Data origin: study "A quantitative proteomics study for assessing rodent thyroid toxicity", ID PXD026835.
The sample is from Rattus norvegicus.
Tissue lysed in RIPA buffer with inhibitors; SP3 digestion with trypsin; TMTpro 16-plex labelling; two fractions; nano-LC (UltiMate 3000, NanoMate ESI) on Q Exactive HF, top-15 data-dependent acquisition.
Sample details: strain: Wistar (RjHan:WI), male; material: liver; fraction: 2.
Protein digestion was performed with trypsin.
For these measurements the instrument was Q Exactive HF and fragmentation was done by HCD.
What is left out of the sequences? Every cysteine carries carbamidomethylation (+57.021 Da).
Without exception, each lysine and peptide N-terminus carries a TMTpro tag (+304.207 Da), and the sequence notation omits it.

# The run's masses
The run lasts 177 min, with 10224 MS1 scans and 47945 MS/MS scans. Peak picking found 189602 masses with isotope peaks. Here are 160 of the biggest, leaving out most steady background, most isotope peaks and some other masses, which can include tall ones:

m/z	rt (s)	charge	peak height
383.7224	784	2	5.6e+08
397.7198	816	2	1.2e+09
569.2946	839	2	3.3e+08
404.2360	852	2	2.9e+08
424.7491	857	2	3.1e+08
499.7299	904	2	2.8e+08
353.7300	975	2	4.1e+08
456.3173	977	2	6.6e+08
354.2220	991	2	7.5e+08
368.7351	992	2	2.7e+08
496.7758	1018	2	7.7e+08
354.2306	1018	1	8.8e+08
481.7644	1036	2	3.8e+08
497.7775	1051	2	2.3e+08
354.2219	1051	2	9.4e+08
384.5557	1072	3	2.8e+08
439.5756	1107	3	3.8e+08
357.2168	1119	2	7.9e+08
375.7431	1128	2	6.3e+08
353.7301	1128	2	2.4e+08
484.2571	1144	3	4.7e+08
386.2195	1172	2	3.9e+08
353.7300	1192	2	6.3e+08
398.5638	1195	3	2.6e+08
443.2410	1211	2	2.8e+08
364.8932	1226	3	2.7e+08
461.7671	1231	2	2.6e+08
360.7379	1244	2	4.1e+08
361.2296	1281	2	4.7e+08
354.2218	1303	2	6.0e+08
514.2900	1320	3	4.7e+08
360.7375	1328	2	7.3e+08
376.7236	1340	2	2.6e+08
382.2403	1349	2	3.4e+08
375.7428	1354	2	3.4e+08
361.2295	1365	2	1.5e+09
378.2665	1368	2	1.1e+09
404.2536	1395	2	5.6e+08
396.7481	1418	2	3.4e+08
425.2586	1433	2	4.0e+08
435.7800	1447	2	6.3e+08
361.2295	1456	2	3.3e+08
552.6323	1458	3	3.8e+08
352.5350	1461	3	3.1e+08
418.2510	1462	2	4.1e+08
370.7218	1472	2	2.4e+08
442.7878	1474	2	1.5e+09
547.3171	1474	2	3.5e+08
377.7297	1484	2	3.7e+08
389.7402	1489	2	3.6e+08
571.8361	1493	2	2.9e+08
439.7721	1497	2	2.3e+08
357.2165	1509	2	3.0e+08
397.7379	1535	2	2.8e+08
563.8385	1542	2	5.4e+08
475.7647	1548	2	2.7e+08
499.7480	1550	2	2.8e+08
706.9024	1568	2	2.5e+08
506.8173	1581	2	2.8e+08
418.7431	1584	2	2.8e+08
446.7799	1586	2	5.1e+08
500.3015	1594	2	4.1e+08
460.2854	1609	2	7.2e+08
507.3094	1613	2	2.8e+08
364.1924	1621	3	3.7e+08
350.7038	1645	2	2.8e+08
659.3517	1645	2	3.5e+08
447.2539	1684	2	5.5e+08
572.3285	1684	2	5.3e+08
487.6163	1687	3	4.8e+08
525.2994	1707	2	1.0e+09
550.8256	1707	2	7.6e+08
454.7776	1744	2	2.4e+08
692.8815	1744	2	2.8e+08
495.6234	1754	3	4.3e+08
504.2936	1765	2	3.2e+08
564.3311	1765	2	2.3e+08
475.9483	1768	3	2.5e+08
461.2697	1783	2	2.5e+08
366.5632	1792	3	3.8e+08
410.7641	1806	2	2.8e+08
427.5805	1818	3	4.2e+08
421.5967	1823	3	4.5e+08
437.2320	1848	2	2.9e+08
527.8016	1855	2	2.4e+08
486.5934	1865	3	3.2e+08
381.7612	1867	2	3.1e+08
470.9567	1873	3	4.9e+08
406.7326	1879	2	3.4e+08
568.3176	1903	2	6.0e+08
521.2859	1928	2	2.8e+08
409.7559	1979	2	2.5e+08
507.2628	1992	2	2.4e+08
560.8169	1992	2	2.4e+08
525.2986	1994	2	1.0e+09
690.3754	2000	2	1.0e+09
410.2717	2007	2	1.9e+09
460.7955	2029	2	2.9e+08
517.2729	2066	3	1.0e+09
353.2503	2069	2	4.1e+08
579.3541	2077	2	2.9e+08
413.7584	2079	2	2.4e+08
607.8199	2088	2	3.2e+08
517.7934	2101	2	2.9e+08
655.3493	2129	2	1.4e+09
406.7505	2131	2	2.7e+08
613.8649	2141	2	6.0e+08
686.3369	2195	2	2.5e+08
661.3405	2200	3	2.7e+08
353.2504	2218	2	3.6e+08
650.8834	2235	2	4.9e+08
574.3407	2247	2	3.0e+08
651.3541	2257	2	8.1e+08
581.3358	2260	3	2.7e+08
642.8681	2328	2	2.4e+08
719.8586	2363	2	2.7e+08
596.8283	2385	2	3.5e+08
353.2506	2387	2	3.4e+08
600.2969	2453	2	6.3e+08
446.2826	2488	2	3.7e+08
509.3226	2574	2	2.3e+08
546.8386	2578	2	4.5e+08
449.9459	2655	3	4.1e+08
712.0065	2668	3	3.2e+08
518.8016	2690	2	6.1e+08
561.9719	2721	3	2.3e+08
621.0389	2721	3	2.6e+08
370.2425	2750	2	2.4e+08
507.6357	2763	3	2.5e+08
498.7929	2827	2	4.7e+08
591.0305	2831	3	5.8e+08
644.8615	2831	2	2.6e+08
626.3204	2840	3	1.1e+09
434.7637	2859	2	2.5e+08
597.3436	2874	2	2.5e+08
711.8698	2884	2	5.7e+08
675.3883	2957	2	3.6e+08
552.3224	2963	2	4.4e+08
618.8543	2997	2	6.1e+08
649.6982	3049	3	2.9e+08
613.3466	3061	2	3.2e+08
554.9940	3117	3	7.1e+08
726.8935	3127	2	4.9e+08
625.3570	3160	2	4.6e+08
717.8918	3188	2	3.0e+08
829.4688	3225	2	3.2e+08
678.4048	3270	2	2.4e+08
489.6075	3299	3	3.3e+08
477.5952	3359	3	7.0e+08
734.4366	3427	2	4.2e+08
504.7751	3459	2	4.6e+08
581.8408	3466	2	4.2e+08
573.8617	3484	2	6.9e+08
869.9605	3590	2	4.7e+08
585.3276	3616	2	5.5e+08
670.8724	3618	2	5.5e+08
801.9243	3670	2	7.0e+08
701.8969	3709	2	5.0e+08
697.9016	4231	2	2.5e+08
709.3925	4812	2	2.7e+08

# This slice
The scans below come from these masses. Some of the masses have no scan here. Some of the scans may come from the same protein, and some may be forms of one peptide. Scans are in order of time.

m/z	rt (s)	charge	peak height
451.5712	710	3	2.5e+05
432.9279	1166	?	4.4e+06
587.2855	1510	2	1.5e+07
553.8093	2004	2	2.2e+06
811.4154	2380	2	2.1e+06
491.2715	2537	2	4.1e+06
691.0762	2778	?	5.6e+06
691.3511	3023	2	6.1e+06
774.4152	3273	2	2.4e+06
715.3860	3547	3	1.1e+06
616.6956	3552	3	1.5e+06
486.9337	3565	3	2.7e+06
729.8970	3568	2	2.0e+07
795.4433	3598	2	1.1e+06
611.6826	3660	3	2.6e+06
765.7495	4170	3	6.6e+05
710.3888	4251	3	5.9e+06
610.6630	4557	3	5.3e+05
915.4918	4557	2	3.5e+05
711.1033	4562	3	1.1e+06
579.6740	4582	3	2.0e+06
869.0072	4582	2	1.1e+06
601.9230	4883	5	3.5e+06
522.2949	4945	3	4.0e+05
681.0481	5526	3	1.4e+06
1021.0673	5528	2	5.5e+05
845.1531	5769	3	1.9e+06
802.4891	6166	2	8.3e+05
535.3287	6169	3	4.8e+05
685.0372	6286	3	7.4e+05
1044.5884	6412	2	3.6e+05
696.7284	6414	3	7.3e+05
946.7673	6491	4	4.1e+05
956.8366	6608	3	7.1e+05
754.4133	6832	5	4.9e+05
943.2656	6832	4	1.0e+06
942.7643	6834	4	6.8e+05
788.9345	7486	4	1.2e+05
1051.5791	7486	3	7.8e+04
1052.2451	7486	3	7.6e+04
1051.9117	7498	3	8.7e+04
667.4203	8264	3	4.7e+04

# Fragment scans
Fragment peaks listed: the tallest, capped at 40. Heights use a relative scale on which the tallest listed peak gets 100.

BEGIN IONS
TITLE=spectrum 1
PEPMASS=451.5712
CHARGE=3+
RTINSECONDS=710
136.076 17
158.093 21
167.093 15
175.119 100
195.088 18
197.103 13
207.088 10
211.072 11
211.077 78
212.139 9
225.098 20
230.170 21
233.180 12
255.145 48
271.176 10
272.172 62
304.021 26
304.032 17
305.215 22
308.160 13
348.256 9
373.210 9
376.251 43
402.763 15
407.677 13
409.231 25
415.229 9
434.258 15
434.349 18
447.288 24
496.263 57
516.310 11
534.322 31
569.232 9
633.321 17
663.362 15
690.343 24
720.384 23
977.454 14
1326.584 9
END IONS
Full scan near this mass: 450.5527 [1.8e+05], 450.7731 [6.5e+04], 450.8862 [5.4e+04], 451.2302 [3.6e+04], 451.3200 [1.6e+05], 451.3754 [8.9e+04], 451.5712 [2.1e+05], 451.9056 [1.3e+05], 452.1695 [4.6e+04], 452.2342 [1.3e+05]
Sequence: AASEGHSHPR (confident, 99%)
Source protein: Protein lin-7 homolog A (Lin7a, Q9Z250) (or a close relative)
Matched peaks: 175.119 (y1), 272.172 (y2), 409.231 (y3), 496.263 (y4), 633.321 (y5), 690.343 (y6), 977.454 (y9), 376.251 (b1), 447.288 (b2), 534.322 (b3), 663.362 (b4), 720.384 (b5), 158.093 (y1-NH3), 255.145 (y2-NH3), 308.160 (y5-H2O^2+), 516.310 (b3-H2O), 348.256 (a1), 167.093 (internal GH-CO), 195.088 (internal GH), 197.103 (internal HS-CO), 207.088 (internal HS-H2O), 225.098 (internal HS), 305.215 (whole tag)

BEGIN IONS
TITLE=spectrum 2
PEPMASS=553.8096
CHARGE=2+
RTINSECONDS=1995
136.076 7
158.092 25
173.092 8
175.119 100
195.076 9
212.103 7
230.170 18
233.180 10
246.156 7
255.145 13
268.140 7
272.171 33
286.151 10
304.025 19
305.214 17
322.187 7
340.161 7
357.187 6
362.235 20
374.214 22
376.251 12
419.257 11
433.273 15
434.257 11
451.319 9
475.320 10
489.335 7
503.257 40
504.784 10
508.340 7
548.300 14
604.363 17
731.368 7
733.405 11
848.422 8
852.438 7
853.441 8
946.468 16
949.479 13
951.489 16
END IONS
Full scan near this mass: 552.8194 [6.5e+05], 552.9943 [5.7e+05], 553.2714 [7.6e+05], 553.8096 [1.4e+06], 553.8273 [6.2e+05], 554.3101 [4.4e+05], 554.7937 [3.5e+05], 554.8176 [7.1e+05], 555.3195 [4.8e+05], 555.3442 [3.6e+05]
Sequence: ALDEAQR (likely, 75%) / ADLEAQR (unlikely, 25%)
Source protein: Large ribosomal subunit protein mL46 (Mrpl46, Q5RK00), if the peptide is right
Matched peaks (best match): 175.119 (y1), 374.214 (y3), 503.257 (y4), 731.368 (y6), 376.251 (b1), 489.335 (b2), 604.363 (b3), 733.405 (b4), 158.092 (y1-NH3), 286.151 (y2-NH3), 357.187 (y3-NH3), 305.214 (whole tag)

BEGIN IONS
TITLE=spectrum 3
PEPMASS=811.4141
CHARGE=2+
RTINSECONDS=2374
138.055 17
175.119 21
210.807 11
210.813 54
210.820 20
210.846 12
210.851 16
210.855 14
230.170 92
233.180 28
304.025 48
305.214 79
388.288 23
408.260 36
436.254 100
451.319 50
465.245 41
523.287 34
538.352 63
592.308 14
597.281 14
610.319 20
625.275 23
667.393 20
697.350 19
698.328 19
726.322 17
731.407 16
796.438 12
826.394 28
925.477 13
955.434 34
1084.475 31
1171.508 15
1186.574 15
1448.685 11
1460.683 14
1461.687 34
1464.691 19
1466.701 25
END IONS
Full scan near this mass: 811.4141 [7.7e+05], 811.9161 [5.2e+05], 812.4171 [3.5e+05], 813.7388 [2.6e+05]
Sequence: MSSSEEESK (confident, 99%)
Source protein: Tyrosine--tRNA ligase, cytoplasmic (Yars1, Q4KM49)
Matched peaks: 451.319 (y1), 538.352 (y2), 667.393 (y3), 796.438 (y4), 925.477 (y5), 1186.574 (y8), 436.254 (b1), 523.287 (b2), 610.319 (b3), 697.350 (b4), 826.394 (b5), 955.434 (b6), 1084.475 (b7), 1171.508 (b8), 592.308 (b3-H2O), 408.260 (a1), 305.214 (whole tag)

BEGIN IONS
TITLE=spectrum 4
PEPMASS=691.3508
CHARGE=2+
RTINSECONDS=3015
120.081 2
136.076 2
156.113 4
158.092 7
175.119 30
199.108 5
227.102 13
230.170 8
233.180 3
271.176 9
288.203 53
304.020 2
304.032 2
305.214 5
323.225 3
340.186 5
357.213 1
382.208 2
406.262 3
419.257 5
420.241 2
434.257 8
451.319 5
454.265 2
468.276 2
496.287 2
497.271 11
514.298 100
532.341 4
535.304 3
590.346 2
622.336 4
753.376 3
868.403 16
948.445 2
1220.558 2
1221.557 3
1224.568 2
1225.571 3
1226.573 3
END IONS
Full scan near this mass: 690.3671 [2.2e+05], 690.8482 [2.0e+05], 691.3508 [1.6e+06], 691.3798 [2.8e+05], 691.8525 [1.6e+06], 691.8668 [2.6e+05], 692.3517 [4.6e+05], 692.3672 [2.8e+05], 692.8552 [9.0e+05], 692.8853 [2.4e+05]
Sequence: ETSMDPELR (confident, 99%)
Source protein: Sepiapterin reductase (Spr, P18297)
Matched peaks: 175.119 (y1), 288.203 (y2), 514.298 (y4), 948.445 (y8), 434.257 (b1), 535.304 (b2), 622.336 (b3), 753.376 (b4), 868.403 (b5), 158.092 (y1-NH3), 271.176 (y2-NH3), 496.287 (y4-H2O), 497.271 (y4-NH3), 406.262 (a1), 199.108 (internal PE-CO), 227.102 (internal PE), 340.186 (internal PEL), 305.214 (whole tag)

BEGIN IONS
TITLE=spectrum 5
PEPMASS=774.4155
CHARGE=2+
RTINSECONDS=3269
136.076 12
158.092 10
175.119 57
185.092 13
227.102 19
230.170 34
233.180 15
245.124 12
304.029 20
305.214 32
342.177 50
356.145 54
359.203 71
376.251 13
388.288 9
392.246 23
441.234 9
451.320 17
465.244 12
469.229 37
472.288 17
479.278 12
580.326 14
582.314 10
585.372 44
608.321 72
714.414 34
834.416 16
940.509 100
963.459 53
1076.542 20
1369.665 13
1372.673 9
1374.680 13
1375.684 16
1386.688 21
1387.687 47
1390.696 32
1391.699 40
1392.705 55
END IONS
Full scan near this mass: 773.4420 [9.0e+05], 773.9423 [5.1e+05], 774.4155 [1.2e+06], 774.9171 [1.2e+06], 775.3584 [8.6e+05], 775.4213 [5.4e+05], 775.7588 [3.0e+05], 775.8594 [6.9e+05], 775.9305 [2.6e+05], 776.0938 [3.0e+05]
Sequence: SSEPEEIIPSR (confident, 99%)
Source protein: Tyrosine--tRNA ligase, cytoplasmic (Yars1, Q4KM49)
Matched peaks: 175.119 (y1), 359.203 (y3), 472.288 (y4), 585.372 (y5), 714.414 (y6), 940.509 (y8), 392.246 (b1), 479.278 (b2), 608.321 (b3), 834.416 (b5), 963.459 (b6), 1076.542 (b7), 158.092 (y1-NH3), 245.124 (y2-NH3), 342.177 (y3-NH3), 580.326 (a3), 185.092 (internal PS), 227.102 (internal EP), 356.145 (internal EPE), 469.229 (internal PEEI), 582.314 (internal PEEII), 305.214 (whole tag)

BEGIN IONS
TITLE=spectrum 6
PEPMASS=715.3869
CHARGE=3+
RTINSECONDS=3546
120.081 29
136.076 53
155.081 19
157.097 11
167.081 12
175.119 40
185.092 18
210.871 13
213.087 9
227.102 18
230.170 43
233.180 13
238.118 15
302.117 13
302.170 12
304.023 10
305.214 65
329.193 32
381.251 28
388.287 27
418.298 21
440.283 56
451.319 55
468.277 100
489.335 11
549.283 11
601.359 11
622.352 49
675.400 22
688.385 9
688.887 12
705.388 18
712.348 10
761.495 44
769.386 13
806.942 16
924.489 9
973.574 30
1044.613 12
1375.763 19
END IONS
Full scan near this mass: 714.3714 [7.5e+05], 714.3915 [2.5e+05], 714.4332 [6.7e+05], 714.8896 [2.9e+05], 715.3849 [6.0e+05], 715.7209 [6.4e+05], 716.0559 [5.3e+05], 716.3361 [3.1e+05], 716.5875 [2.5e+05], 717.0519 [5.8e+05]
Sequence: YPGM[Oxidation]PSFAPDKPGR (confident, 99%)
Source protein: Serum paraoxonase/lactonase 3 (Pon3, Q68FP2)
Matched peaks: 175.119 (y1), 329.193 (y3), 761.495 (y4), 381.251 (y4^2+), 973.574 (y6), 1044.613 (y7), 1375.763 (y10), 688.385 (y10^2+), 468.277 (b1), 622.352 (b3), 769.386 (b4), 705.388 (b4-CH4SO), 440.283 (a1), 155.081 (internal PG), 157.097 (internal PS-CO), 167.081 (internal PS-H2O), 185.092 (internal PS), 213.087 (internal PD), 302.117 (internal PGM[Oxidation]), 120.081 (immonium F), 136.076 (immonium Y), 305.214 (whole tag), 688.887 (y10^2+ M+1)

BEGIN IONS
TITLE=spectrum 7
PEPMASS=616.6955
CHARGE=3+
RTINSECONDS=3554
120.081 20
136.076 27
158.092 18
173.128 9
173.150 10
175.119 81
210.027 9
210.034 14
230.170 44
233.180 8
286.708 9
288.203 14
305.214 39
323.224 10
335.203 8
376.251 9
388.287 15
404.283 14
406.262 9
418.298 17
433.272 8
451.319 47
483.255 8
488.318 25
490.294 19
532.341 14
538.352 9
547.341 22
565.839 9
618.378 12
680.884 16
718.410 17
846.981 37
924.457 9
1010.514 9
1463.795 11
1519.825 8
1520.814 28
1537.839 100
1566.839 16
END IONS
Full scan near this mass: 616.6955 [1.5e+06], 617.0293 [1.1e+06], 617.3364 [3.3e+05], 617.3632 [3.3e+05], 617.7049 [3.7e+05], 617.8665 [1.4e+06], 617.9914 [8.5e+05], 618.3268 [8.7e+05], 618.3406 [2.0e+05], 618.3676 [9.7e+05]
Sequence: TKYETELSLR (confident, 99%)
Matched peaks: 175.119 (y1), 288.203 (y2), 488.318 (y4), 718.410 (y6), 1010.514 (y8), 406.262 (b1), 565.839 (b4^2+), 680.884 (b6^2+), 158.092 (y1-NH3), 136.076 (immonium Y), 305.214 (whole tag)

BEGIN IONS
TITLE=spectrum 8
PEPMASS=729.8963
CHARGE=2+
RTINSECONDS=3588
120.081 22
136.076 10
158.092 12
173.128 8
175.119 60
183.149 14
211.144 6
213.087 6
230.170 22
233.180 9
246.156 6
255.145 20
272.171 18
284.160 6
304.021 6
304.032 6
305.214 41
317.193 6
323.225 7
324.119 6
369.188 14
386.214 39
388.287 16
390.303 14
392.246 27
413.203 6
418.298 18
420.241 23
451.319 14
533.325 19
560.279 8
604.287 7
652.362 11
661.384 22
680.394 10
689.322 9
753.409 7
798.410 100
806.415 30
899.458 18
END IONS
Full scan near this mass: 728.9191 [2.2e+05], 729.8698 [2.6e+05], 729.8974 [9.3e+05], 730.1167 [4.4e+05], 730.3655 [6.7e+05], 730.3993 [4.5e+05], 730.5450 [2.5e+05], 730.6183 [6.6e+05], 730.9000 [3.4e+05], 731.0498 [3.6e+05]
Sequence: IQDPLSDNPR (confident, 99%)
Source protein: Serum paraoxonase/lactonase 3 (Pon3, Q68FP2)
Matched peaks: 175.119 (y1), 272.171 (y2), 386.214 (y3), 798.410 (y7), 418.298 (b1), 661.384 (b3), 158.092 (y1-NH3), 255.145 (y2-NH3), 369.188 (y3-NH3), 390.303 (a1), 183.149 (internal PL-CO), 211.144 (internal PL), 213.087 (internal DP), 413.203 (internal DPLS), 305.214 (whole tag)

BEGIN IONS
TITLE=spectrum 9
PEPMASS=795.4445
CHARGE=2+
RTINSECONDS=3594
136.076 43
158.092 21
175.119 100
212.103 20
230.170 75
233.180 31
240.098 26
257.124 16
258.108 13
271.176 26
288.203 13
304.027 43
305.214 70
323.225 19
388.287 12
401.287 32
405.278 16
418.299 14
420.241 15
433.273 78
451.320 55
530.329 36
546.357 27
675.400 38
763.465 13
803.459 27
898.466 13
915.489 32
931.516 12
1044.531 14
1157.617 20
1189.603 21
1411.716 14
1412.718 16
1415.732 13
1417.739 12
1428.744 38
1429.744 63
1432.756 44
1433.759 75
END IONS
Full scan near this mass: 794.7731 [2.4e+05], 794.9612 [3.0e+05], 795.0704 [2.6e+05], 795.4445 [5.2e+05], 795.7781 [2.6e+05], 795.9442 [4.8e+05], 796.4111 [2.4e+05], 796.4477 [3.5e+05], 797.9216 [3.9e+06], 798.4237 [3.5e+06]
Sequence: QLEQQEEILR (confident, 99%)
Source protein: Endoplasmic reticulum lectin (Erlec1, A6JQD3)
Matched peaks: 175.119 (y1), 288.203 (y2), 401.287 (y3), 530.329 (y4), 915.489 (y7), 1044.531 (y8), 1157.617 (y9), 433.273 (b1), 546.357 (b2), 675.400 (b3), 803.459 (b4), 931.516 (b5), 1189.603 (b7), 158.092 (y1-NH3), 271.176 (y2-NH3), 898.466 (y7-NH3), 405.278 (a1), 240.098 (internal EQ-H2O), 257.124 (internal QQ), 258.108 (internal EQ), 305.214 (whole tag)

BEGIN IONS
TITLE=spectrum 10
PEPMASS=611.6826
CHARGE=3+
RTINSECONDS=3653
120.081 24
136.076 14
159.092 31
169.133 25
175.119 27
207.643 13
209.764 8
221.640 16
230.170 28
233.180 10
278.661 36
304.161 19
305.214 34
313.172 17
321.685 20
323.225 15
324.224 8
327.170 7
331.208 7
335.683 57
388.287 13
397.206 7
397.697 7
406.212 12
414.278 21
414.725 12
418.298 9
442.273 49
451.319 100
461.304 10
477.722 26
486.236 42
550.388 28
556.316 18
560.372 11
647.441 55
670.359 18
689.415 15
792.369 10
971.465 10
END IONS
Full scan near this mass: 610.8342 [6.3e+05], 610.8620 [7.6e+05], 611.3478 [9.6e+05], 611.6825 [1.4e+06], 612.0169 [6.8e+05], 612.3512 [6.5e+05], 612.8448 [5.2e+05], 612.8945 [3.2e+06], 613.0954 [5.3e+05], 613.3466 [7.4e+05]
Sequence: HNNWDLTPVK with an M+1 precursor (confident, 99%)
Source protein: Serum paraoxonase/lactonase 3 (Pon3, Q68FP2)
Matched peaks: 451.319 (y1), 550.388 (y2), 647.441 (y3), 324.224 (y3^2+), 442.273 (b1), 221.640 (b1^2+), 556.316 (b2), 278.661 (b2^2+), 670.359 (b3), 335.683 (b3^2+), 971.465 (b5), 486.236 (b5^2+), 327.170 (b3-NH3^2+), 477.722 (b5-NH3^2+), 414.278 (a1), 159.092 (immonium W), 305.214 (whole tag)

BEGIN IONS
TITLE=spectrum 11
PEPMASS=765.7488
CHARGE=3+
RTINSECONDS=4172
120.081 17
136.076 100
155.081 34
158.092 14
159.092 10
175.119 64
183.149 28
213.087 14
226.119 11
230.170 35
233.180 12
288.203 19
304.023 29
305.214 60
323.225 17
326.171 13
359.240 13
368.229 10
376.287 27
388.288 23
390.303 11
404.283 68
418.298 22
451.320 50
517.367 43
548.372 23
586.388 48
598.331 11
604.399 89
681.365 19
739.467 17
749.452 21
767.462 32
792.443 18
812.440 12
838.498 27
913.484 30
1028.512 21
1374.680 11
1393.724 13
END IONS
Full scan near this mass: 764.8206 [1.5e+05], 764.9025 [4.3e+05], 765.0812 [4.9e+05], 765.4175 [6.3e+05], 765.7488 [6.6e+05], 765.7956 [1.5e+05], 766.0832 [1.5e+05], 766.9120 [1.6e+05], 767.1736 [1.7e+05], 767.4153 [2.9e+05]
Sequence: VLSYAPGPLDTNM[Oxidation]QQLAR with an M+1 precursor (likely, 70%)
Source protein: Sepiapterin reductase (Spr, P18297), if the peptide is right
Matched peaks: 175.119 (y1), 359.240 (y3), 404.283 (b1), 517.367 (b2), 604.399 (b3), 767.462 (b4), 838.498 (b5), 158.092 (y1-NH3), 598.331 (y5-NH3), 812.440 (y7-CH4SO), 913.484 (y8-CH4SO), 1028.512 (y9-CH4SO), 586.388 (b3-H2O), 749.452 (b4-H2O), 376.287 (a1), 739.467 (a4), 155.081 (internal PG), 226.119 (internal APG), 326.171 (internal PLD), 136.076 (immonium Y), 305.214 (whole tag)

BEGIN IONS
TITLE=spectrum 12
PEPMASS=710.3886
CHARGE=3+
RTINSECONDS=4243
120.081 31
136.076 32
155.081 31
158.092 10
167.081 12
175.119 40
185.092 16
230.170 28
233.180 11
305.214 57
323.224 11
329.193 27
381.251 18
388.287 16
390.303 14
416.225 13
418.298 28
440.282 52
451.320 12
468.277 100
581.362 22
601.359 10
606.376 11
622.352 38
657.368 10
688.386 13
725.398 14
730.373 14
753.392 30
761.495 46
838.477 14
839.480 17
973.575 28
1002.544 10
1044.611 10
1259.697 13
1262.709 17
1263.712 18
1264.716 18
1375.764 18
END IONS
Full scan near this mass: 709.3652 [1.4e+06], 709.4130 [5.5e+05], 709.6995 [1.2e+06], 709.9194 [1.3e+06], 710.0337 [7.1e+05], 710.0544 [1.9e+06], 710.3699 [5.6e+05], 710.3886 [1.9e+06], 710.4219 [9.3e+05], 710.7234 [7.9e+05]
Sequence: YPGMPSFAPDKPGR with an M+1 precursor (confident, 99%)
Source protein: Serum paraoxonase/lactonase 3 (Pon3, Q68FP2)
Matched peaks: 175.119 (y1), 329.193 (y3), 761.495 (y4), 381.251 (y4^2+), 973.575 (y6), 1044.611 (y7), 1375.764 (y10), 688.386 (y10^2+), 468.277 (b1), 622.352 (b3), 753.392 (b4), 158.092 (y1-NH3), 440.282 (a1), 725.398 (a4), 155.081 (internal PG), 167.081 (internal PS-H2O), 185.092 (internal PS), 120.081 (immonium F), 136.076 (immonium Y), 305.214 (whole tag)

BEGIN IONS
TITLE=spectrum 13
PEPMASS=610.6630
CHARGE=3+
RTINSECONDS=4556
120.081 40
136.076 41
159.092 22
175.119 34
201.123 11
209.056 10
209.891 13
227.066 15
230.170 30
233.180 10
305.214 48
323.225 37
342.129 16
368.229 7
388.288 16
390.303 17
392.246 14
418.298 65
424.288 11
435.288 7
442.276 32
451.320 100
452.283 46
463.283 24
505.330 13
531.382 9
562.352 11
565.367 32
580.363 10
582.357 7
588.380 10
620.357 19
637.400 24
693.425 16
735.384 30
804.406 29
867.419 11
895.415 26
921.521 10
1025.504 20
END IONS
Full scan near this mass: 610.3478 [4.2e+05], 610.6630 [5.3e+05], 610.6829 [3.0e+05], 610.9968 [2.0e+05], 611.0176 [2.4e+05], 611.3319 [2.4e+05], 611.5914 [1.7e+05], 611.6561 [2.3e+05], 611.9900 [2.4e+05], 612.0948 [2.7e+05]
Sequence: ISDDCVAQWK (confident, 99%)
Source protein: Tyrosine--tRNA ligase, cytoplasmic (Yars1, Q4KM49)
Matched peaks: 451.320 (y1), 637.400 (y2), 418.298 (b1), 505.330 (b2), 620.357 (b3), 735.384 (b4), 895.415 (b5), 390.303 (a1), 867.419 (a5), 159.092 (immonium W), 305.214 (whole tag)

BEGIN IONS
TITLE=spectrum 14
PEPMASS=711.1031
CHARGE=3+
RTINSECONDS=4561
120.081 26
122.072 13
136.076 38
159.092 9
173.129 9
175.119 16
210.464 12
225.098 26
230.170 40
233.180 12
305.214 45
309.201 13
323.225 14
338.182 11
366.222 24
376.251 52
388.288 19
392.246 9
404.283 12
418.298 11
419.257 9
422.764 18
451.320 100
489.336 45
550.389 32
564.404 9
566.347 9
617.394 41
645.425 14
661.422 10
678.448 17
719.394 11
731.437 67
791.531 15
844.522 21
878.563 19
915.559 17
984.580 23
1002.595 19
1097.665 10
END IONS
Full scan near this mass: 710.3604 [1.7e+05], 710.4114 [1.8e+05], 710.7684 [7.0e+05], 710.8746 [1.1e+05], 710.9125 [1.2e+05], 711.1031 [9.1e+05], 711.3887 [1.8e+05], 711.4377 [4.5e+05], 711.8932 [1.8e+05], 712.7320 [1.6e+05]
Sequence: no confident match

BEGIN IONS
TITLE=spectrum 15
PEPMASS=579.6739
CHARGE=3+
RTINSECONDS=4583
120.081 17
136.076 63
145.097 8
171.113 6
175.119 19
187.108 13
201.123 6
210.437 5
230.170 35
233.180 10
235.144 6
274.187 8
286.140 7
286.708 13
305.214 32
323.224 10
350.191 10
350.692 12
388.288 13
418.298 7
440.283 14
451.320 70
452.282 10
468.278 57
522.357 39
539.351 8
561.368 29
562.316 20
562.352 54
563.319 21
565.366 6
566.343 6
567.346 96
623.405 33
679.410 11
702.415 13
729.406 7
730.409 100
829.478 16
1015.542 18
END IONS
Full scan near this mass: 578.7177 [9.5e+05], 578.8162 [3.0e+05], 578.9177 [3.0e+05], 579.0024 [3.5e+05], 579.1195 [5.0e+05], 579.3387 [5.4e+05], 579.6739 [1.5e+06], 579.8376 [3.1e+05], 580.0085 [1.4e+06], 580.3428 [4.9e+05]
Sequence: YVYVADVTAK (confident, 99%)
Source protein: Serum paraoxonase/lactonase 3 (Pon3, Q68FP2)
Matched peaks: 451.320 (y1), 522.357 (y2), 623.405 (y3), 468.278 (b1), 567.346 (b2), 730.409 (b3), 829.478 (b4), 1015.542 (b6), 440.283 (a1), 539.351 (a2), 702.415 (a3), 171.113 (internal VA), 201.123 (internal VT), 286.140 (internal VAD), 136.076 (immonium Y), 305.214 (whole tag)

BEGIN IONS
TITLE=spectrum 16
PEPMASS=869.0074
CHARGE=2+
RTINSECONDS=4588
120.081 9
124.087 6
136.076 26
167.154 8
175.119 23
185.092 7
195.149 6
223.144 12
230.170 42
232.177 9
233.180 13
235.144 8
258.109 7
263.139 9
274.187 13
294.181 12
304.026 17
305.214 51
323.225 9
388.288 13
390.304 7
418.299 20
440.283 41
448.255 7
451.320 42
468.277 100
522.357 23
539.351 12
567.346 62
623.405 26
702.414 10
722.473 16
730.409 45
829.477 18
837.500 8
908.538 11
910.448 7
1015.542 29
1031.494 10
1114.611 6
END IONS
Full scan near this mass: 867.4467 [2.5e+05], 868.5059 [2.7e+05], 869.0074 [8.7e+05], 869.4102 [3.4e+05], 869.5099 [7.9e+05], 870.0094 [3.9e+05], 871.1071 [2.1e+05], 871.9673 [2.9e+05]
Same neutral mass as scan 15, at another charge and at about the same time. Shared peaks include that scan's b1, b2, b3, b4, b6, y1, y2 and y3.
Sequence: YVYVADVTAK (confident, 99%)
Source protein: Serum paraoxonase/lactonase 3 (Pon3, Q68FP2)
Matched peaks: 451.320 (y1), 522.357 (y2), 623.405 (y3), 722.473 (y4), 837.500 (y5), 908.538 (y6), 468.277 (b1), 567.346 (b2), 730.409 (b3), 829.477 (b4), 1015.542 (b6), 1114.611 (b7), 440.283 (a1), 539.351 (a2), 702.414 (a3), 235.144 (internal VY-CO), 263.139 (internal VY), 136.076 (immonium Y), 305.214 (whole tag)

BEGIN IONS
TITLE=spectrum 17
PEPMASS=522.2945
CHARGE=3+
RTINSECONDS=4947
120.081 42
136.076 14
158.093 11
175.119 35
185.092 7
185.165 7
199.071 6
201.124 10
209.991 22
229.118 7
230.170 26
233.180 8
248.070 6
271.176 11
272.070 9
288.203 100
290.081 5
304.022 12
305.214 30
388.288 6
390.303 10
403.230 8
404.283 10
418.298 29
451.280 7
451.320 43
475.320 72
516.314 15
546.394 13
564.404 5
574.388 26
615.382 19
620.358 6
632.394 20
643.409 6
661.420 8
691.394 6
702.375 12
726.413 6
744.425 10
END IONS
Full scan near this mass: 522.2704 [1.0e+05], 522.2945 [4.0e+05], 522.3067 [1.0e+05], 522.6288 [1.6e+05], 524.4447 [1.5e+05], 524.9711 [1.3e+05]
Sequence: LGVSCEVIDLR (confident, 99%)
Source protein: 2-oxoisovalerate dehydrogenase subunit beta, mitochondrial (Bckdhb, P35738)
Matched peaks: 175.119 (y1), 288.203 (y2), 403.230 (y3), 516.314 (y4), 615.382 (y5), 744.425 (y6), 418.298 (b1), 475.320 (b2), 574.388 (b3), 661.420 (b4), 158.093 (y1-NH3), 271.176 (y2-NH3), 726.413 (y6-H2O), 643.409 (b4-H2O), 390.303 (a1), 546.394 (a3), 201.124 (internal EV-CO), 229.118 (internal EV), 248.070 (internal SC), 272.070 (internal CE-H2O), 290.081 (internal CE), 305.214 (whole tag)

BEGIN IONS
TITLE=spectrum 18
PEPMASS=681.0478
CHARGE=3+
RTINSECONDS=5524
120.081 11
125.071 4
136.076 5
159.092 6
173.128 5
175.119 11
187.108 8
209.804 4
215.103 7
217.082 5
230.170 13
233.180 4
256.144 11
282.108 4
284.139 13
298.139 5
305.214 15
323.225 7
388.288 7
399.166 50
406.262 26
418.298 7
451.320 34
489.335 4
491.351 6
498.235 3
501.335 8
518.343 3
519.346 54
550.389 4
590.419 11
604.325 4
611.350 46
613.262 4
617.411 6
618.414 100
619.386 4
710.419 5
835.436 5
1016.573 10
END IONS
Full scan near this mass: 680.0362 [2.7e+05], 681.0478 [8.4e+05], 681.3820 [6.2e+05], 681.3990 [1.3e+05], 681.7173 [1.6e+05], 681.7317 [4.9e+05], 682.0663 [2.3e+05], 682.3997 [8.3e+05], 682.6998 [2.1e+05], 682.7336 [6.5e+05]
Sequence: TIVPWDVDTVCK (confident, 99%)
Source protein: 2-oxoisovalerate dehydrogenase subunit beta, mitochondrial (Bckdhb, P35738)
Matched peaks: 451.320 (y1), 611.350 (y2), 710.419 (y3), 406.262 (b1), 519.346 (b2), 618.414 (b3), 1016.573 (b6), 501.335 (b2-H2O), 491.351 (a2), 590.419 (a3), 187.108 (internal DV-CO), 215.103 (internal DV), 217.082 (internal DT), 256.144 (internal PW-CO), 284.139 (internal PW), 399.166 (internal PWD), 498.235 (internal VPWD), 613.262 (internal PWDVD), 159.092 (immonium W), 305.214 (whole tag)

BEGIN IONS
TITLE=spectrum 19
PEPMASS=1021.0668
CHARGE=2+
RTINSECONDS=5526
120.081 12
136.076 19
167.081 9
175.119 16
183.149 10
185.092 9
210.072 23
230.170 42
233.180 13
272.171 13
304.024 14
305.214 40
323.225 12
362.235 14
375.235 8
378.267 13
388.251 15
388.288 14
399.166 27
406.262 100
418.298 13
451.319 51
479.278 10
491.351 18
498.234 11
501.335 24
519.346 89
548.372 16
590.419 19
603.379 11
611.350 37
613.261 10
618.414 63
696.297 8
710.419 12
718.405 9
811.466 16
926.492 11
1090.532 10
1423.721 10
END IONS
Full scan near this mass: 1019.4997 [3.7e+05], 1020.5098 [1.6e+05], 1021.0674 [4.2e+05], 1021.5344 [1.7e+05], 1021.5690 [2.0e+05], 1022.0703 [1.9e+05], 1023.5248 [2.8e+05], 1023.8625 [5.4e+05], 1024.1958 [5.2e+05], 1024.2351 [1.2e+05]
The same neutral mass as scan 18, in a different charge state and at about the same time. The peaks in common include that scan's b1, b2, b3, y1, y2 and y3.
Sequence: TIVPWDVDTVCK (confident, 99%)
Source protein: 2-oxoisovalerate dehydrogenase subunit beta, mitochondrial (Bckdhb, P35738)
Matched peaks: 451.319 (y1), 611.350 (y2), 710.419 (y3), 811.466 (y4), 926.492 (y5), 1423.721 (y9), 406.262 (b1), 519.346 (b2), 618.414 (b3), 501.335 (b2-H2O), 378.267 (a1), 491.351 (a2), 590.419 (a3), 399.166 (internal PWD), 498.234 (internal VPWD), 613.261 (internal PWDVD), 305.214 (whole tag)

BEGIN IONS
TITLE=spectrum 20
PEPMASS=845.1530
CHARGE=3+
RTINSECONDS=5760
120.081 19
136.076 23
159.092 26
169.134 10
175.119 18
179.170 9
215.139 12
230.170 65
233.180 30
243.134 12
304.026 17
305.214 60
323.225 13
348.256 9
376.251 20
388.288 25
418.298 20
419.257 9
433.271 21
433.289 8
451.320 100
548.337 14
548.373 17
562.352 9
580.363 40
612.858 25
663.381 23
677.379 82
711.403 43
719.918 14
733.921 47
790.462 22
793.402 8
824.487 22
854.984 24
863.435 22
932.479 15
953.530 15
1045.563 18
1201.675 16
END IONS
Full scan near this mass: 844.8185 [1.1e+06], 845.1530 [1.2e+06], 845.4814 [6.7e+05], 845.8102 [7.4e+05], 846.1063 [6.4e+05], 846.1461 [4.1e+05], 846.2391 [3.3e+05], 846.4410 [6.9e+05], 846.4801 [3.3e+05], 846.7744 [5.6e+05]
Sequence: QKTEEELLEIMEK with an M+1 precursor (probable, 90%)
Matched peaks: 451.320 (y1), 580.363 (y2), 711.403 (y3), 824.487 (y4), 953.530 (y5), 433.271 (b1), 433.289 (b2^2+), 548.337 (b4^2+), 612.858 (b5^2+), 677.379 (b6^2+), 733.921 (b7^2+), 790.462 (b8^2+), 854.984 (b9^2+), 562.352 (y2-H2O), 215.139 (internal EL-CO), 243.134 (internal EL), 305.214 (whole tag)

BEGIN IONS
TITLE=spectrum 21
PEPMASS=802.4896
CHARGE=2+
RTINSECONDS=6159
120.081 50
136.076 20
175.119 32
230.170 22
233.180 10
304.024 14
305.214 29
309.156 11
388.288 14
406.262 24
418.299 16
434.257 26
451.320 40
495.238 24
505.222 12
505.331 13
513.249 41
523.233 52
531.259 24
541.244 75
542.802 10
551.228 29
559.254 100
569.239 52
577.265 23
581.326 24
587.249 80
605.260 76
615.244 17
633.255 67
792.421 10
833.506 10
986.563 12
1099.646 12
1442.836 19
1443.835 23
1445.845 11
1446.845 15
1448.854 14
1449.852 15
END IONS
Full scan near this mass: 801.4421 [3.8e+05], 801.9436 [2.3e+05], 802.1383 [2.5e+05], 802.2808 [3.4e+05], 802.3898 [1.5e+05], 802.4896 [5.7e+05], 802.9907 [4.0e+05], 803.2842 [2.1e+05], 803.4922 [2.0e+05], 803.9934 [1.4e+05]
Sequence: TVLGASLALLGER (probable, 85%)
Source protein: Serum paraoxonase/lactonase 3 (Pon3, Q68FP2)
Matched peaks: 175.119 (y1), 986.563 (y10), 1099.646 (y11), 406.262 (b1), 505.331 (b2), 833.506 (b6), 305.214 (whole tag)

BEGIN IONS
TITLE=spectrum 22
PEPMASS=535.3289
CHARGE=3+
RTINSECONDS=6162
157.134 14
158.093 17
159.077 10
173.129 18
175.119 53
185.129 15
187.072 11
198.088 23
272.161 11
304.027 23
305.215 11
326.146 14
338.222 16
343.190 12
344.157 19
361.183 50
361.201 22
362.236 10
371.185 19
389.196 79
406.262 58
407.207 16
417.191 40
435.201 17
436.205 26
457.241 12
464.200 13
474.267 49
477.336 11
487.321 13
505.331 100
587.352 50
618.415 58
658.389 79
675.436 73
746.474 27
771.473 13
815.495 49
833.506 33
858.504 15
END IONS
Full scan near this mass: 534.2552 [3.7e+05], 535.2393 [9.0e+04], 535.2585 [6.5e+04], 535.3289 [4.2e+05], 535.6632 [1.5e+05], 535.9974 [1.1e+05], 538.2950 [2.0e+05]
The same neutral mass as scan 21, in a different charge state and at about the same time. The peaks in common include that scan's b1, b2, b6 and y1.
Sequence: TVLGASLALLGER (confident, 99%)
Source protein: Serum paraoxonase/lactonase 3 (Pon3, Q68FP2)
Matched peaks: 175.119 (y1), 361.183 (y3), 474.267 (y4), 587.352 (y5), 658.389 (y6), 771.473 (y7), 858.504 (y8), 406.262 (b1), 505.331 (b2), 618.415 (b3), 675.436 (b4), 746.474 (b5), 833.506 (b6), 158.093 (y1-NH3), 344.157 (y3-NH3), 457.241 (y4-NH3), 487.321 (b2-H2O), 815.495 (b6-H2O), 477.336 (a2), 157.134 (internal LA-CO), 159.077 (internal AS), 185.129 (internal LA), 187.072 (internal GE), 272.161 (internal ASL), 305.215 (whole tag)

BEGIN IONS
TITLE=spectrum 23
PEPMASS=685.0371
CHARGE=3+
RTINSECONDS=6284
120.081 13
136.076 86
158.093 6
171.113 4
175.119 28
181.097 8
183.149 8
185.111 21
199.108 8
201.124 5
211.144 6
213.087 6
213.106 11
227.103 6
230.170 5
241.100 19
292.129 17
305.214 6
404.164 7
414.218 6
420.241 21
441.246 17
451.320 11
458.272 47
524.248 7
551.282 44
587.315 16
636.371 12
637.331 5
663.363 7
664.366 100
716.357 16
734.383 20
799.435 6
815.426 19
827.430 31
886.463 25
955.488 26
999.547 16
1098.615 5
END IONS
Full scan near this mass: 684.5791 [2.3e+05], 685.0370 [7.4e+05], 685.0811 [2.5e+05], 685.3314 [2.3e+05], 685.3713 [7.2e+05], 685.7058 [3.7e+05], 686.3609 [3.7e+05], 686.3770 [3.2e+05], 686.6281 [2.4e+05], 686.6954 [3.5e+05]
Sequence: DMLYQVLAVEEPSVR (confident, 99%)
Source protein: Sepiapterin reductase (Spr, P18297)
Matched peaks: 175.119 (y1), 458.272 (y4), 587.315 (y5), 716.357 (y6), 815.426 (y7), 886.463 (y8), 999.547 (y9), 1098.615 (y10), 420.241 (b1), 551.282 (b2), 664.366 (b3), 827.430 (b4), 955.488 (b5), 158.093 (y1-NH3), 441.246 (y4-NH3), 636.371 (a3), 799.435 (a4), 171.113 (internal AV), 199.108 (internal EP-CO), 227.103 (internal EP), 292.129 (internal YQ), 136.076 (immonium Y), 305.214 (whole tag)

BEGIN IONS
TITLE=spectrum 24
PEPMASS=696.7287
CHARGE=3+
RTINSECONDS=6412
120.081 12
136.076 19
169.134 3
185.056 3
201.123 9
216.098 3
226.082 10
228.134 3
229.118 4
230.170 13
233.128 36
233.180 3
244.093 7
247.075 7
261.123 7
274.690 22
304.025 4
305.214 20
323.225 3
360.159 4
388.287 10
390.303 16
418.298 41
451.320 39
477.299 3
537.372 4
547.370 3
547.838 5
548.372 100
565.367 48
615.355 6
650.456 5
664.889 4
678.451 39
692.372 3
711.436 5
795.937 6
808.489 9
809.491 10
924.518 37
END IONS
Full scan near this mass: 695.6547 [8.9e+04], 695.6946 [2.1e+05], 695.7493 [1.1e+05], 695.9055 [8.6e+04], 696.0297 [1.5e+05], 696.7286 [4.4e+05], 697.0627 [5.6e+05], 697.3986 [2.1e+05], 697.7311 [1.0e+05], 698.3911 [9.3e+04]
Sequence: IFLMDLNEPYPK (confident, 99%)
Source protein: Serum paraoxonase/lactonase 3 (Pon3, Q68FP2)
Matched peaks: 451.320 (y1), 548.372 (y2), 274.690 (y2^2+), 711.436 (y3), 808.489 (y4), 418.298 (b1), 565.367 (b2), 678.451 (b3), 809.491 (b4), 924.518 (b5), 390.303 (a1), 537.372 (a2), 650.456 (a3), 201.123 (internal DL-CO), 216.098 (internal NE-CO), 226.082 (internal NE-H2O), 228.134 (internal LN), 229.118 (internal DL), 233.128 (internal PY-CO), 244.093 (internal NE), 247.075 (internal MD), 261.123 (internal PY), 360.159 (internal LMD), 120.081 (immonium F), 136.076 (immonium Y), 305.214 (whole tag)

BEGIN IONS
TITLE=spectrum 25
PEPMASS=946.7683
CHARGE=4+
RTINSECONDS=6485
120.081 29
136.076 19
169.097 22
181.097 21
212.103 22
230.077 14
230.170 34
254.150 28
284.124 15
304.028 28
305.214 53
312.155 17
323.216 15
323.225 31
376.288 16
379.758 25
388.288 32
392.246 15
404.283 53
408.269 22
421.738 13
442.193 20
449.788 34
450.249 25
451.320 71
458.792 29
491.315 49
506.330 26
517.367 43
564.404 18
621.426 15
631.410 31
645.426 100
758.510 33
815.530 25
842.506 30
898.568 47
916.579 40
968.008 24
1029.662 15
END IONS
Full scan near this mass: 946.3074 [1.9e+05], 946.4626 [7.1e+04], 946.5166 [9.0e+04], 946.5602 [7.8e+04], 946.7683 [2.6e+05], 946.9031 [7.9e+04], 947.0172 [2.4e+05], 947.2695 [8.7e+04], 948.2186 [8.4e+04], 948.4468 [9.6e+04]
Sequence: VIQLGTLVDNLTVDPATGDILAGCHPNPM[Oxidation]K (probable, 90%)
Source protein: Serum paraoxonase/lactonase 3 (Pon3, Q68FP2)
Matched peaks: 451.320 (y1), 404.283 (b1), 517.367 (b2), 645.426 (b3), 758.510 (b4), 815.530 (b5), 916.579 (b6), 1029.662 (b7), 631.410 (y3-CH4SO), 842.506 (y5-CH4SO), 898.568 (b6-H2O), 376.288 (a1), 284.124 (internal DPA), 312.155 (internal VDP), 442.193 (internal PATGD), 305.214 (whole tag)

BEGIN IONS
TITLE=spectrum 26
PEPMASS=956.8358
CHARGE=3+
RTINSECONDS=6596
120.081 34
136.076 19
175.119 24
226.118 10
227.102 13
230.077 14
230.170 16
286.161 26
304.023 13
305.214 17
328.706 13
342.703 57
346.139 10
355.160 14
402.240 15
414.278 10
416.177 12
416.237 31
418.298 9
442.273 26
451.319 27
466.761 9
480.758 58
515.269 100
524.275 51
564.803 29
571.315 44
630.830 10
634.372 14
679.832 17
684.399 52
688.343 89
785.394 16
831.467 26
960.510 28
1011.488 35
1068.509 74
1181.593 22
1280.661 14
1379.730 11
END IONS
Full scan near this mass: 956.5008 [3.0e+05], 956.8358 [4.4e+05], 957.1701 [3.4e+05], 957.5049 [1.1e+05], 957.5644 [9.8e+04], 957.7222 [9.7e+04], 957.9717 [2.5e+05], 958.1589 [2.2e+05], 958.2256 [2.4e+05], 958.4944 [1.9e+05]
Sequence: HELFESVNDIVVLGPEQFYATR with an M+1 precursor (confident, 99%)
Source protein: Serum paraoxonase/lactonase 3 (Pon3, Q68FP2)
Matched peaks: 175.119 (y1), 785.394 (y6), 1011.488 (y8), 1068.509 (y9), 1181.593 (y10), 1280.661 (y11), 1379.730 (y12), 442.273 (b1), 571.315 (b2), 286.161 (b2^2+), 684.399 (b3), 342.703 (b3^2+), 831.467 (b4), 416.237 (b4^2+), 960.510 (b5), 480.758 (b5^2+), 524.275 (b6^2+), 630.830 (b8^2+), 688.343 (b9^2+), 515.269 (b6-H2O^2+), 564.803 (b7-H2O^2+), 679.832 (b9-NH3^2+), 414.278 (a1), 227.102 (internal PE), 230.077 (internal ND), 355.160 (internal PEQ), 416.177 (internal SVND), 120.081 (immonium F), 136.076 (immonium Y), 305.214 (whole tag)

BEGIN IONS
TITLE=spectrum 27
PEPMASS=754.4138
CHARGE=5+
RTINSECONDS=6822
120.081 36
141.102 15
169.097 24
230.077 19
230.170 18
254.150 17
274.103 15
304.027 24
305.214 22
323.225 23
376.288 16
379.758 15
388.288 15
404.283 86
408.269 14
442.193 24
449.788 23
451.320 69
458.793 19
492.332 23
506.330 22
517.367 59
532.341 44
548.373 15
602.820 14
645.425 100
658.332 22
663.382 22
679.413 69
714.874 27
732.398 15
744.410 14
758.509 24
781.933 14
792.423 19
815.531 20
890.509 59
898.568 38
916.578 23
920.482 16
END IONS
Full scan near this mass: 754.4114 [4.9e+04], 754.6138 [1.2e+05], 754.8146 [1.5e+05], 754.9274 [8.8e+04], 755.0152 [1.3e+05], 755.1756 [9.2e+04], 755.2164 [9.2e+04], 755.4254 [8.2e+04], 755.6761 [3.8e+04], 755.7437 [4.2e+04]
Relative to scan 25, the neutral mass is about 16.01 Da lighter. Shared peaks include that scan's b1, b2, b3, b4, b5, b6 and y1.
Sequence: VIQLGTLVDNLTVDPATGDILAGCHPNPMK (probable, 90%)
Source protein: Serum paraoxonase/lactonase 3 (Pon3, Q68FP2)
Matched peaks: 451.320 (y1), 679.413 (y3), 890.509 (y5), 658.332 (y9^2+), 714.874 (y10^2+), 404.283 (b1), 517.367 (b2), 645.425 (b3), 758.509 (b4), 815.531 (b5), 916.578 (b6), 898.568 (b6-H2O), 376.288 (a1), 141.102 (internal PA-CO), 169.097 (internal PA), 230.077 (internal DN), 274.103 (internal TGD), 442.193 (internal PATGD), 305.214 (whole tag)

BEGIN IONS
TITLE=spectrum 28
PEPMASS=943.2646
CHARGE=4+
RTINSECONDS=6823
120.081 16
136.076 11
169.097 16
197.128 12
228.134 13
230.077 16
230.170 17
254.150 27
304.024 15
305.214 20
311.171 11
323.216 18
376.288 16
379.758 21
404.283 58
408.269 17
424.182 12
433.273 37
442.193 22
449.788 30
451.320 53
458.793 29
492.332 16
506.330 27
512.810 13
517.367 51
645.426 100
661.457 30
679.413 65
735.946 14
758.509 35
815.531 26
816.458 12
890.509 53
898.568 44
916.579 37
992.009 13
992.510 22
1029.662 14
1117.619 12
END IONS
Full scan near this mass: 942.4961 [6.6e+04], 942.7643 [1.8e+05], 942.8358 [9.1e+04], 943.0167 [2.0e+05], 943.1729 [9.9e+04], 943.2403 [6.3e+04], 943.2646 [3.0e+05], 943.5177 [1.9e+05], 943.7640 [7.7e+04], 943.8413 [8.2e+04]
Sequence: VIQLGTLVDNLTVDPATGDILAGCHPNPMK with an M+2 precursor (probable, 90%)
Source protein: Serum paraoxonase/lactonase 3 (Pon3, Q68FP2)
Matched peaks: 451.320 (y1), 679.413 (y3), 890.509 (y5), 992.009 (y16^2+), 404.283 (b1), 517.367 (b2), 645.426 (b3), 758.509 (b4), 815.531 (b5), 916.579 (b6), 1029.662 (b7), 898.568 (b6-H2O), 376.288 (a1), 169.097 (internal PA), 228.134 (internal NL), 230.077 (internal DN), 442.193 (internal PATGD), 305.214 (whole tag), 992.510 (y16^2+ M+1)

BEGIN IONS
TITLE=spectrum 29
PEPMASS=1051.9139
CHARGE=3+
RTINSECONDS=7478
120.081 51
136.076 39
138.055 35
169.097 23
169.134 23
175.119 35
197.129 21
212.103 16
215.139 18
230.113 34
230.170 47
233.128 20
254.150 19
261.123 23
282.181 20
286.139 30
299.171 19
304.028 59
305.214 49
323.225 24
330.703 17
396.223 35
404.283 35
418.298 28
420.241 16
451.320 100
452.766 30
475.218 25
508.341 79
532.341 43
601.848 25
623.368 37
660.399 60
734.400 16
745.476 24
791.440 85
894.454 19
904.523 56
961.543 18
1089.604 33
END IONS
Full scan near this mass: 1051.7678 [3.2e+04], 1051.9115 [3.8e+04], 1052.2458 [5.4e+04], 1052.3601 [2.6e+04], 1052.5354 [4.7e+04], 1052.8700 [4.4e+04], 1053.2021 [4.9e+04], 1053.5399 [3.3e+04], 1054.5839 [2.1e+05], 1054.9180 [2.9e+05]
Sequence: VQQMIGQIDGLITQLETTQQN[Deamidated]GK with an M+1 precursor (probable, 90%)
Source protein: Mitochondrial proton/calcium exchanger protein (Letm1, Q5XIN6)
Matched peaks: 451.320 (y1), 508.341 (y2), 623.368 (y3), 404.283 (b1), 532.341 (b2), 660.399 (b3), 791.440 (b4), 904.523 (b5), 961.543 (b6), 1089.604 (b7), 734.400 (y4-NH3), 197.129 (internal IT-H2O), 212.103 (internal TQ-H2O), 215.139 (internal IT), 230.113 (internal TQ), 286.139 (internal IDG), 299.171 (internal IGQ), 305.214 (whole tag)

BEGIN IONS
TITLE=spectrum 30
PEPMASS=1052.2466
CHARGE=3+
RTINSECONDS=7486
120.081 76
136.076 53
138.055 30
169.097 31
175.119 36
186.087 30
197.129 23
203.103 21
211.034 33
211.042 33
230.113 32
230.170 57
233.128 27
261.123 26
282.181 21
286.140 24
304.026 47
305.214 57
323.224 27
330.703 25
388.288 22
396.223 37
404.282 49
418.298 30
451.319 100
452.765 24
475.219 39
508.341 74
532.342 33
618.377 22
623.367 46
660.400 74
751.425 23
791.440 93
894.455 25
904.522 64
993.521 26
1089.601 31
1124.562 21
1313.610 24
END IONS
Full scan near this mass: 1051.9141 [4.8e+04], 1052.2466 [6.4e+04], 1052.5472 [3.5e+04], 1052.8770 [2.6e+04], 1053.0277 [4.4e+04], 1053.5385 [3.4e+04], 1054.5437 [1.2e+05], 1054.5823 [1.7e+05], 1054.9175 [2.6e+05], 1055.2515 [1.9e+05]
Sequence: VQQMIGQIDGLITQLETTQQN[Deamidated]GK with an M+2 precursor (probable, 90%)
Source protein: Mitochondrial proton/calcium exchanger protein (Letm1, Q5XIN6)
Matched peaks: 451.319 (y1), 508.341 (y2), 623.367 (y3), 751.425 (y4), 404.282 (b1), 532.342 (b2), 660.400 (b3), 791.440 (b4), 904.522 (b5), 1089.601 (b7), 286.140 (internal IDG), 305.214 (whole tag)

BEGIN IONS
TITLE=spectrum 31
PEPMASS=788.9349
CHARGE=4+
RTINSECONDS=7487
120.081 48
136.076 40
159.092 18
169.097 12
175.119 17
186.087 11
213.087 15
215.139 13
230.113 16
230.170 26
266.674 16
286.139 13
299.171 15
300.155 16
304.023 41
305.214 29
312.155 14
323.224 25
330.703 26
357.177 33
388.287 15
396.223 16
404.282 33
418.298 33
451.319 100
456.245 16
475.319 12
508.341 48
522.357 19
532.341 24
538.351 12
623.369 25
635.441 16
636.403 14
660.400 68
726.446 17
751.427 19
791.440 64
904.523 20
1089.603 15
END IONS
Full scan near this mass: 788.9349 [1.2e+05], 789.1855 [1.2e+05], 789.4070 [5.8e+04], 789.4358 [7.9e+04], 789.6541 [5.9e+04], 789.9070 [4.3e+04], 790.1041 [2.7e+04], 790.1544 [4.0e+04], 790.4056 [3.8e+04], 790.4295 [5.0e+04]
Sequence: VQQMIGQIDGLITQLETTQQN[Deamidated]GK (probable, 90%)
Source protein: Mitochondrial proton/calcium exchanger protein (Letm1, Q5XIN6)
Matched peaks: 451.319 (y1), 508.341 (y2), 623.369 (y3), 751.427 (y4), 404.282 (b1), 532.341 (b2), 660.400 (b3), 791.440 (b4), 904.523 (b5), 1089.603 (b7), 186.087 (internal GQ), 215.139 (internal IT), 230.113 (internal TQ), 286.139 (internal IDG), 299.171 (internal IGQ), 357.177 (internal QID), 305.214 (whole tag)

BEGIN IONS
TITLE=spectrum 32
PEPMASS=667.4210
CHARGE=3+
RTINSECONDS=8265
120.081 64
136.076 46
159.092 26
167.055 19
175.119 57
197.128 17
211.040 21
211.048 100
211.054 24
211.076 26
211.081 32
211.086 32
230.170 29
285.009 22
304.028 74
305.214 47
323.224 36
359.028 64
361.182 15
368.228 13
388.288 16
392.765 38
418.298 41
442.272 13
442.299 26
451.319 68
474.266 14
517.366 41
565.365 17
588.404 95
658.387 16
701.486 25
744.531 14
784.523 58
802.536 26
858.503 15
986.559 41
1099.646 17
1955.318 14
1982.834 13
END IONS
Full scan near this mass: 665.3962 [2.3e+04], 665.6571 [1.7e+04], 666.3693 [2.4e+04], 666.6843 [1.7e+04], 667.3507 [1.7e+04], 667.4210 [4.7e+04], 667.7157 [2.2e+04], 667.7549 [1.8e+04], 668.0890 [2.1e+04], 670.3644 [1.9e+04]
Relative to scan 22, this peptide measures about 396.28 Da heavier. Recurring here: scan 22's y1, y3, y4, y6 and y8. Moved by the same mass: scan 22's b1 to 802.536 (b5 here).
Sequence: LVALTVLGASLALLGER (confident, 99%)
Source protein: Serum paraoxonase/lactonase 3 (Pon3, Q68FP2)
Matched peaks: 175.119 (y1), 361.182 (y3), 474.266 (y4), 658.387 (y6), 858.503 (y8), 986.559 (y10), 1099.646 (y11), 418.298 (b1), 517.366 (b2), 588.404 (b3), 701.486 (b4), 802.536 (b5), 784.523 (b5-H2O), 305.214 (whole tag)

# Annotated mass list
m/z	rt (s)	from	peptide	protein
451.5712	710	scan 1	AASEGHSHPR	Lin7a (or a close relative)
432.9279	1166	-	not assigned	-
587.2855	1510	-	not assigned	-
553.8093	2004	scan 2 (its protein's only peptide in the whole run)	ALDEAQR (uncertain)	Mrpl46, if the peptide is right (rests on one peptide)
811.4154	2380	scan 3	MSSSEEESK	Yars1
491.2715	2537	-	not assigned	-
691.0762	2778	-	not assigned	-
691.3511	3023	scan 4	ETSMDPELR	Spr
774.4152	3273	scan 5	SSEPEEIIPSR	Yars1
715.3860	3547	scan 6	YPGM[Oxidation]PSFAPDKPGR	Pon3
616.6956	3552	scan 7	TKYETELSLR	-
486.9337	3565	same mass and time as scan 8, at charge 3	IQDPLSDNPR	Pon3
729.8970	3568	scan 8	IQDPLSDNPR	Pon3
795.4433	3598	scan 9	QLEQQEEILR	Erlec1
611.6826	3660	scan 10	HNNWDLTPVK with an M+1 precursor	Pon3
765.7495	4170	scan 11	VLSYAPGPLDTNM[Oxidation]QQLAR with an M+1 precursor (uncertain)	Spr, if the peptide is right
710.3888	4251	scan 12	YPGMPSFAPDKPGR with an M+1 precursor	Pon3
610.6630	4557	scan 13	ISDDCVAQWK	Yars1
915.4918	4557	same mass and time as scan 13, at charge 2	ISDDCVAQWK	Yars1
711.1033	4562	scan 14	not assigned	-
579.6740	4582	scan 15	YVYVADVTAK	Pon3
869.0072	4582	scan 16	YVYVADVTAK	Pon3
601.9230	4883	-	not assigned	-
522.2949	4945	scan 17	LGVSCEVIDLR	Bckdhb
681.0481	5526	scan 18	TIVPWDVDTVCK	Bckdhb
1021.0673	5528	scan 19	TIVPWDVDTVCK	Bckdhb
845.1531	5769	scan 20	QKTEEELLEIMEK with an M+1 precursor	-
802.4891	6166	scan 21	TVLGASLALLGER	Pon3
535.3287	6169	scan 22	TVLGASLALLGER	Pon3
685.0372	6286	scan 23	DMLYQVLAVEEPSVR	Spr
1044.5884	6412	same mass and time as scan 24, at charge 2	IFLMDLNEPYPK	Pon3
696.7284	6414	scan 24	IFLMDLNEPYPK	Pon3
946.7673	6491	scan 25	VIQLGTLVDNLTVDPATGDILAGCHPNPM[Oxidation]K	Pon3
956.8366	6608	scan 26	HELFESVNDIVVLGPEQFYATR with an M+1 precursor	Pon3
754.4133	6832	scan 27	VIQLGTLVDNLTVDPATGDILAGCHPNPMK	Pon3
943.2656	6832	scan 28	VIQLGTLVDNLTVDPATGDILAGCHPNPMK with an M+2 precursor	Pon3
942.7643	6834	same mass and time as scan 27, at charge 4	VIQLGTLVDNLTVDPATGDILAGCHPNPMK	Pon3
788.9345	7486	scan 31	VQQMIGQIDGLITQLETTQQN[Deamidated]GK	Letm1
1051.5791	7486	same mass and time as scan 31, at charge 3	VQQMIGQIDGLITQLETTQQN[Deamidated]GK	Letm1
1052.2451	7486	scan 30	VQQMIGQIDGLITQLETTQQN[Deamidated]GK with an M+2 precursor	Letm1
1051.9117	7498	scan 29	VQQMIGQIDGLITQLETTQQN[Deamidated]GK with an M+1 precursor	Letm1
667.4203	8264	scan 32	LVALTVLGASLALLGER	Pon3

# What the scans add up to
- Scans 3, 5 and 13: 3 peptides of Tyrosine--tRNA ligase, cytoplasmic (Yars1, Q4KM49). These scans cover residues 223-231, 357-367 and 497-506 of its 528 residues.
- Scans 4 and 23: 2 peptides of Sepiapterin reductase (Spr, P18297). These scans cover residues 179-193 and 212-220 of its 262 residues. Scan 11 may belong here too.
- Scans 6, 8, 10, 12, 15, 16, 21, 22, 24, 25, 26, 27, 28 and 32: 9 peptides of Serum paraoxonase/lactonase 3 (Pon3, Q68FP2). These scans cover residues 4-20, 71-96, 160-181, 233-242, 250-289 and 306-315 of its 354 residues.
- Scans 17, 18 and 19: 2 peptides of 2-oxoisovalerate dehydrogenase subunit beta, mitochondrial (Bckdhb, P35738). These scans cover residues 293-315 of its 390 residues.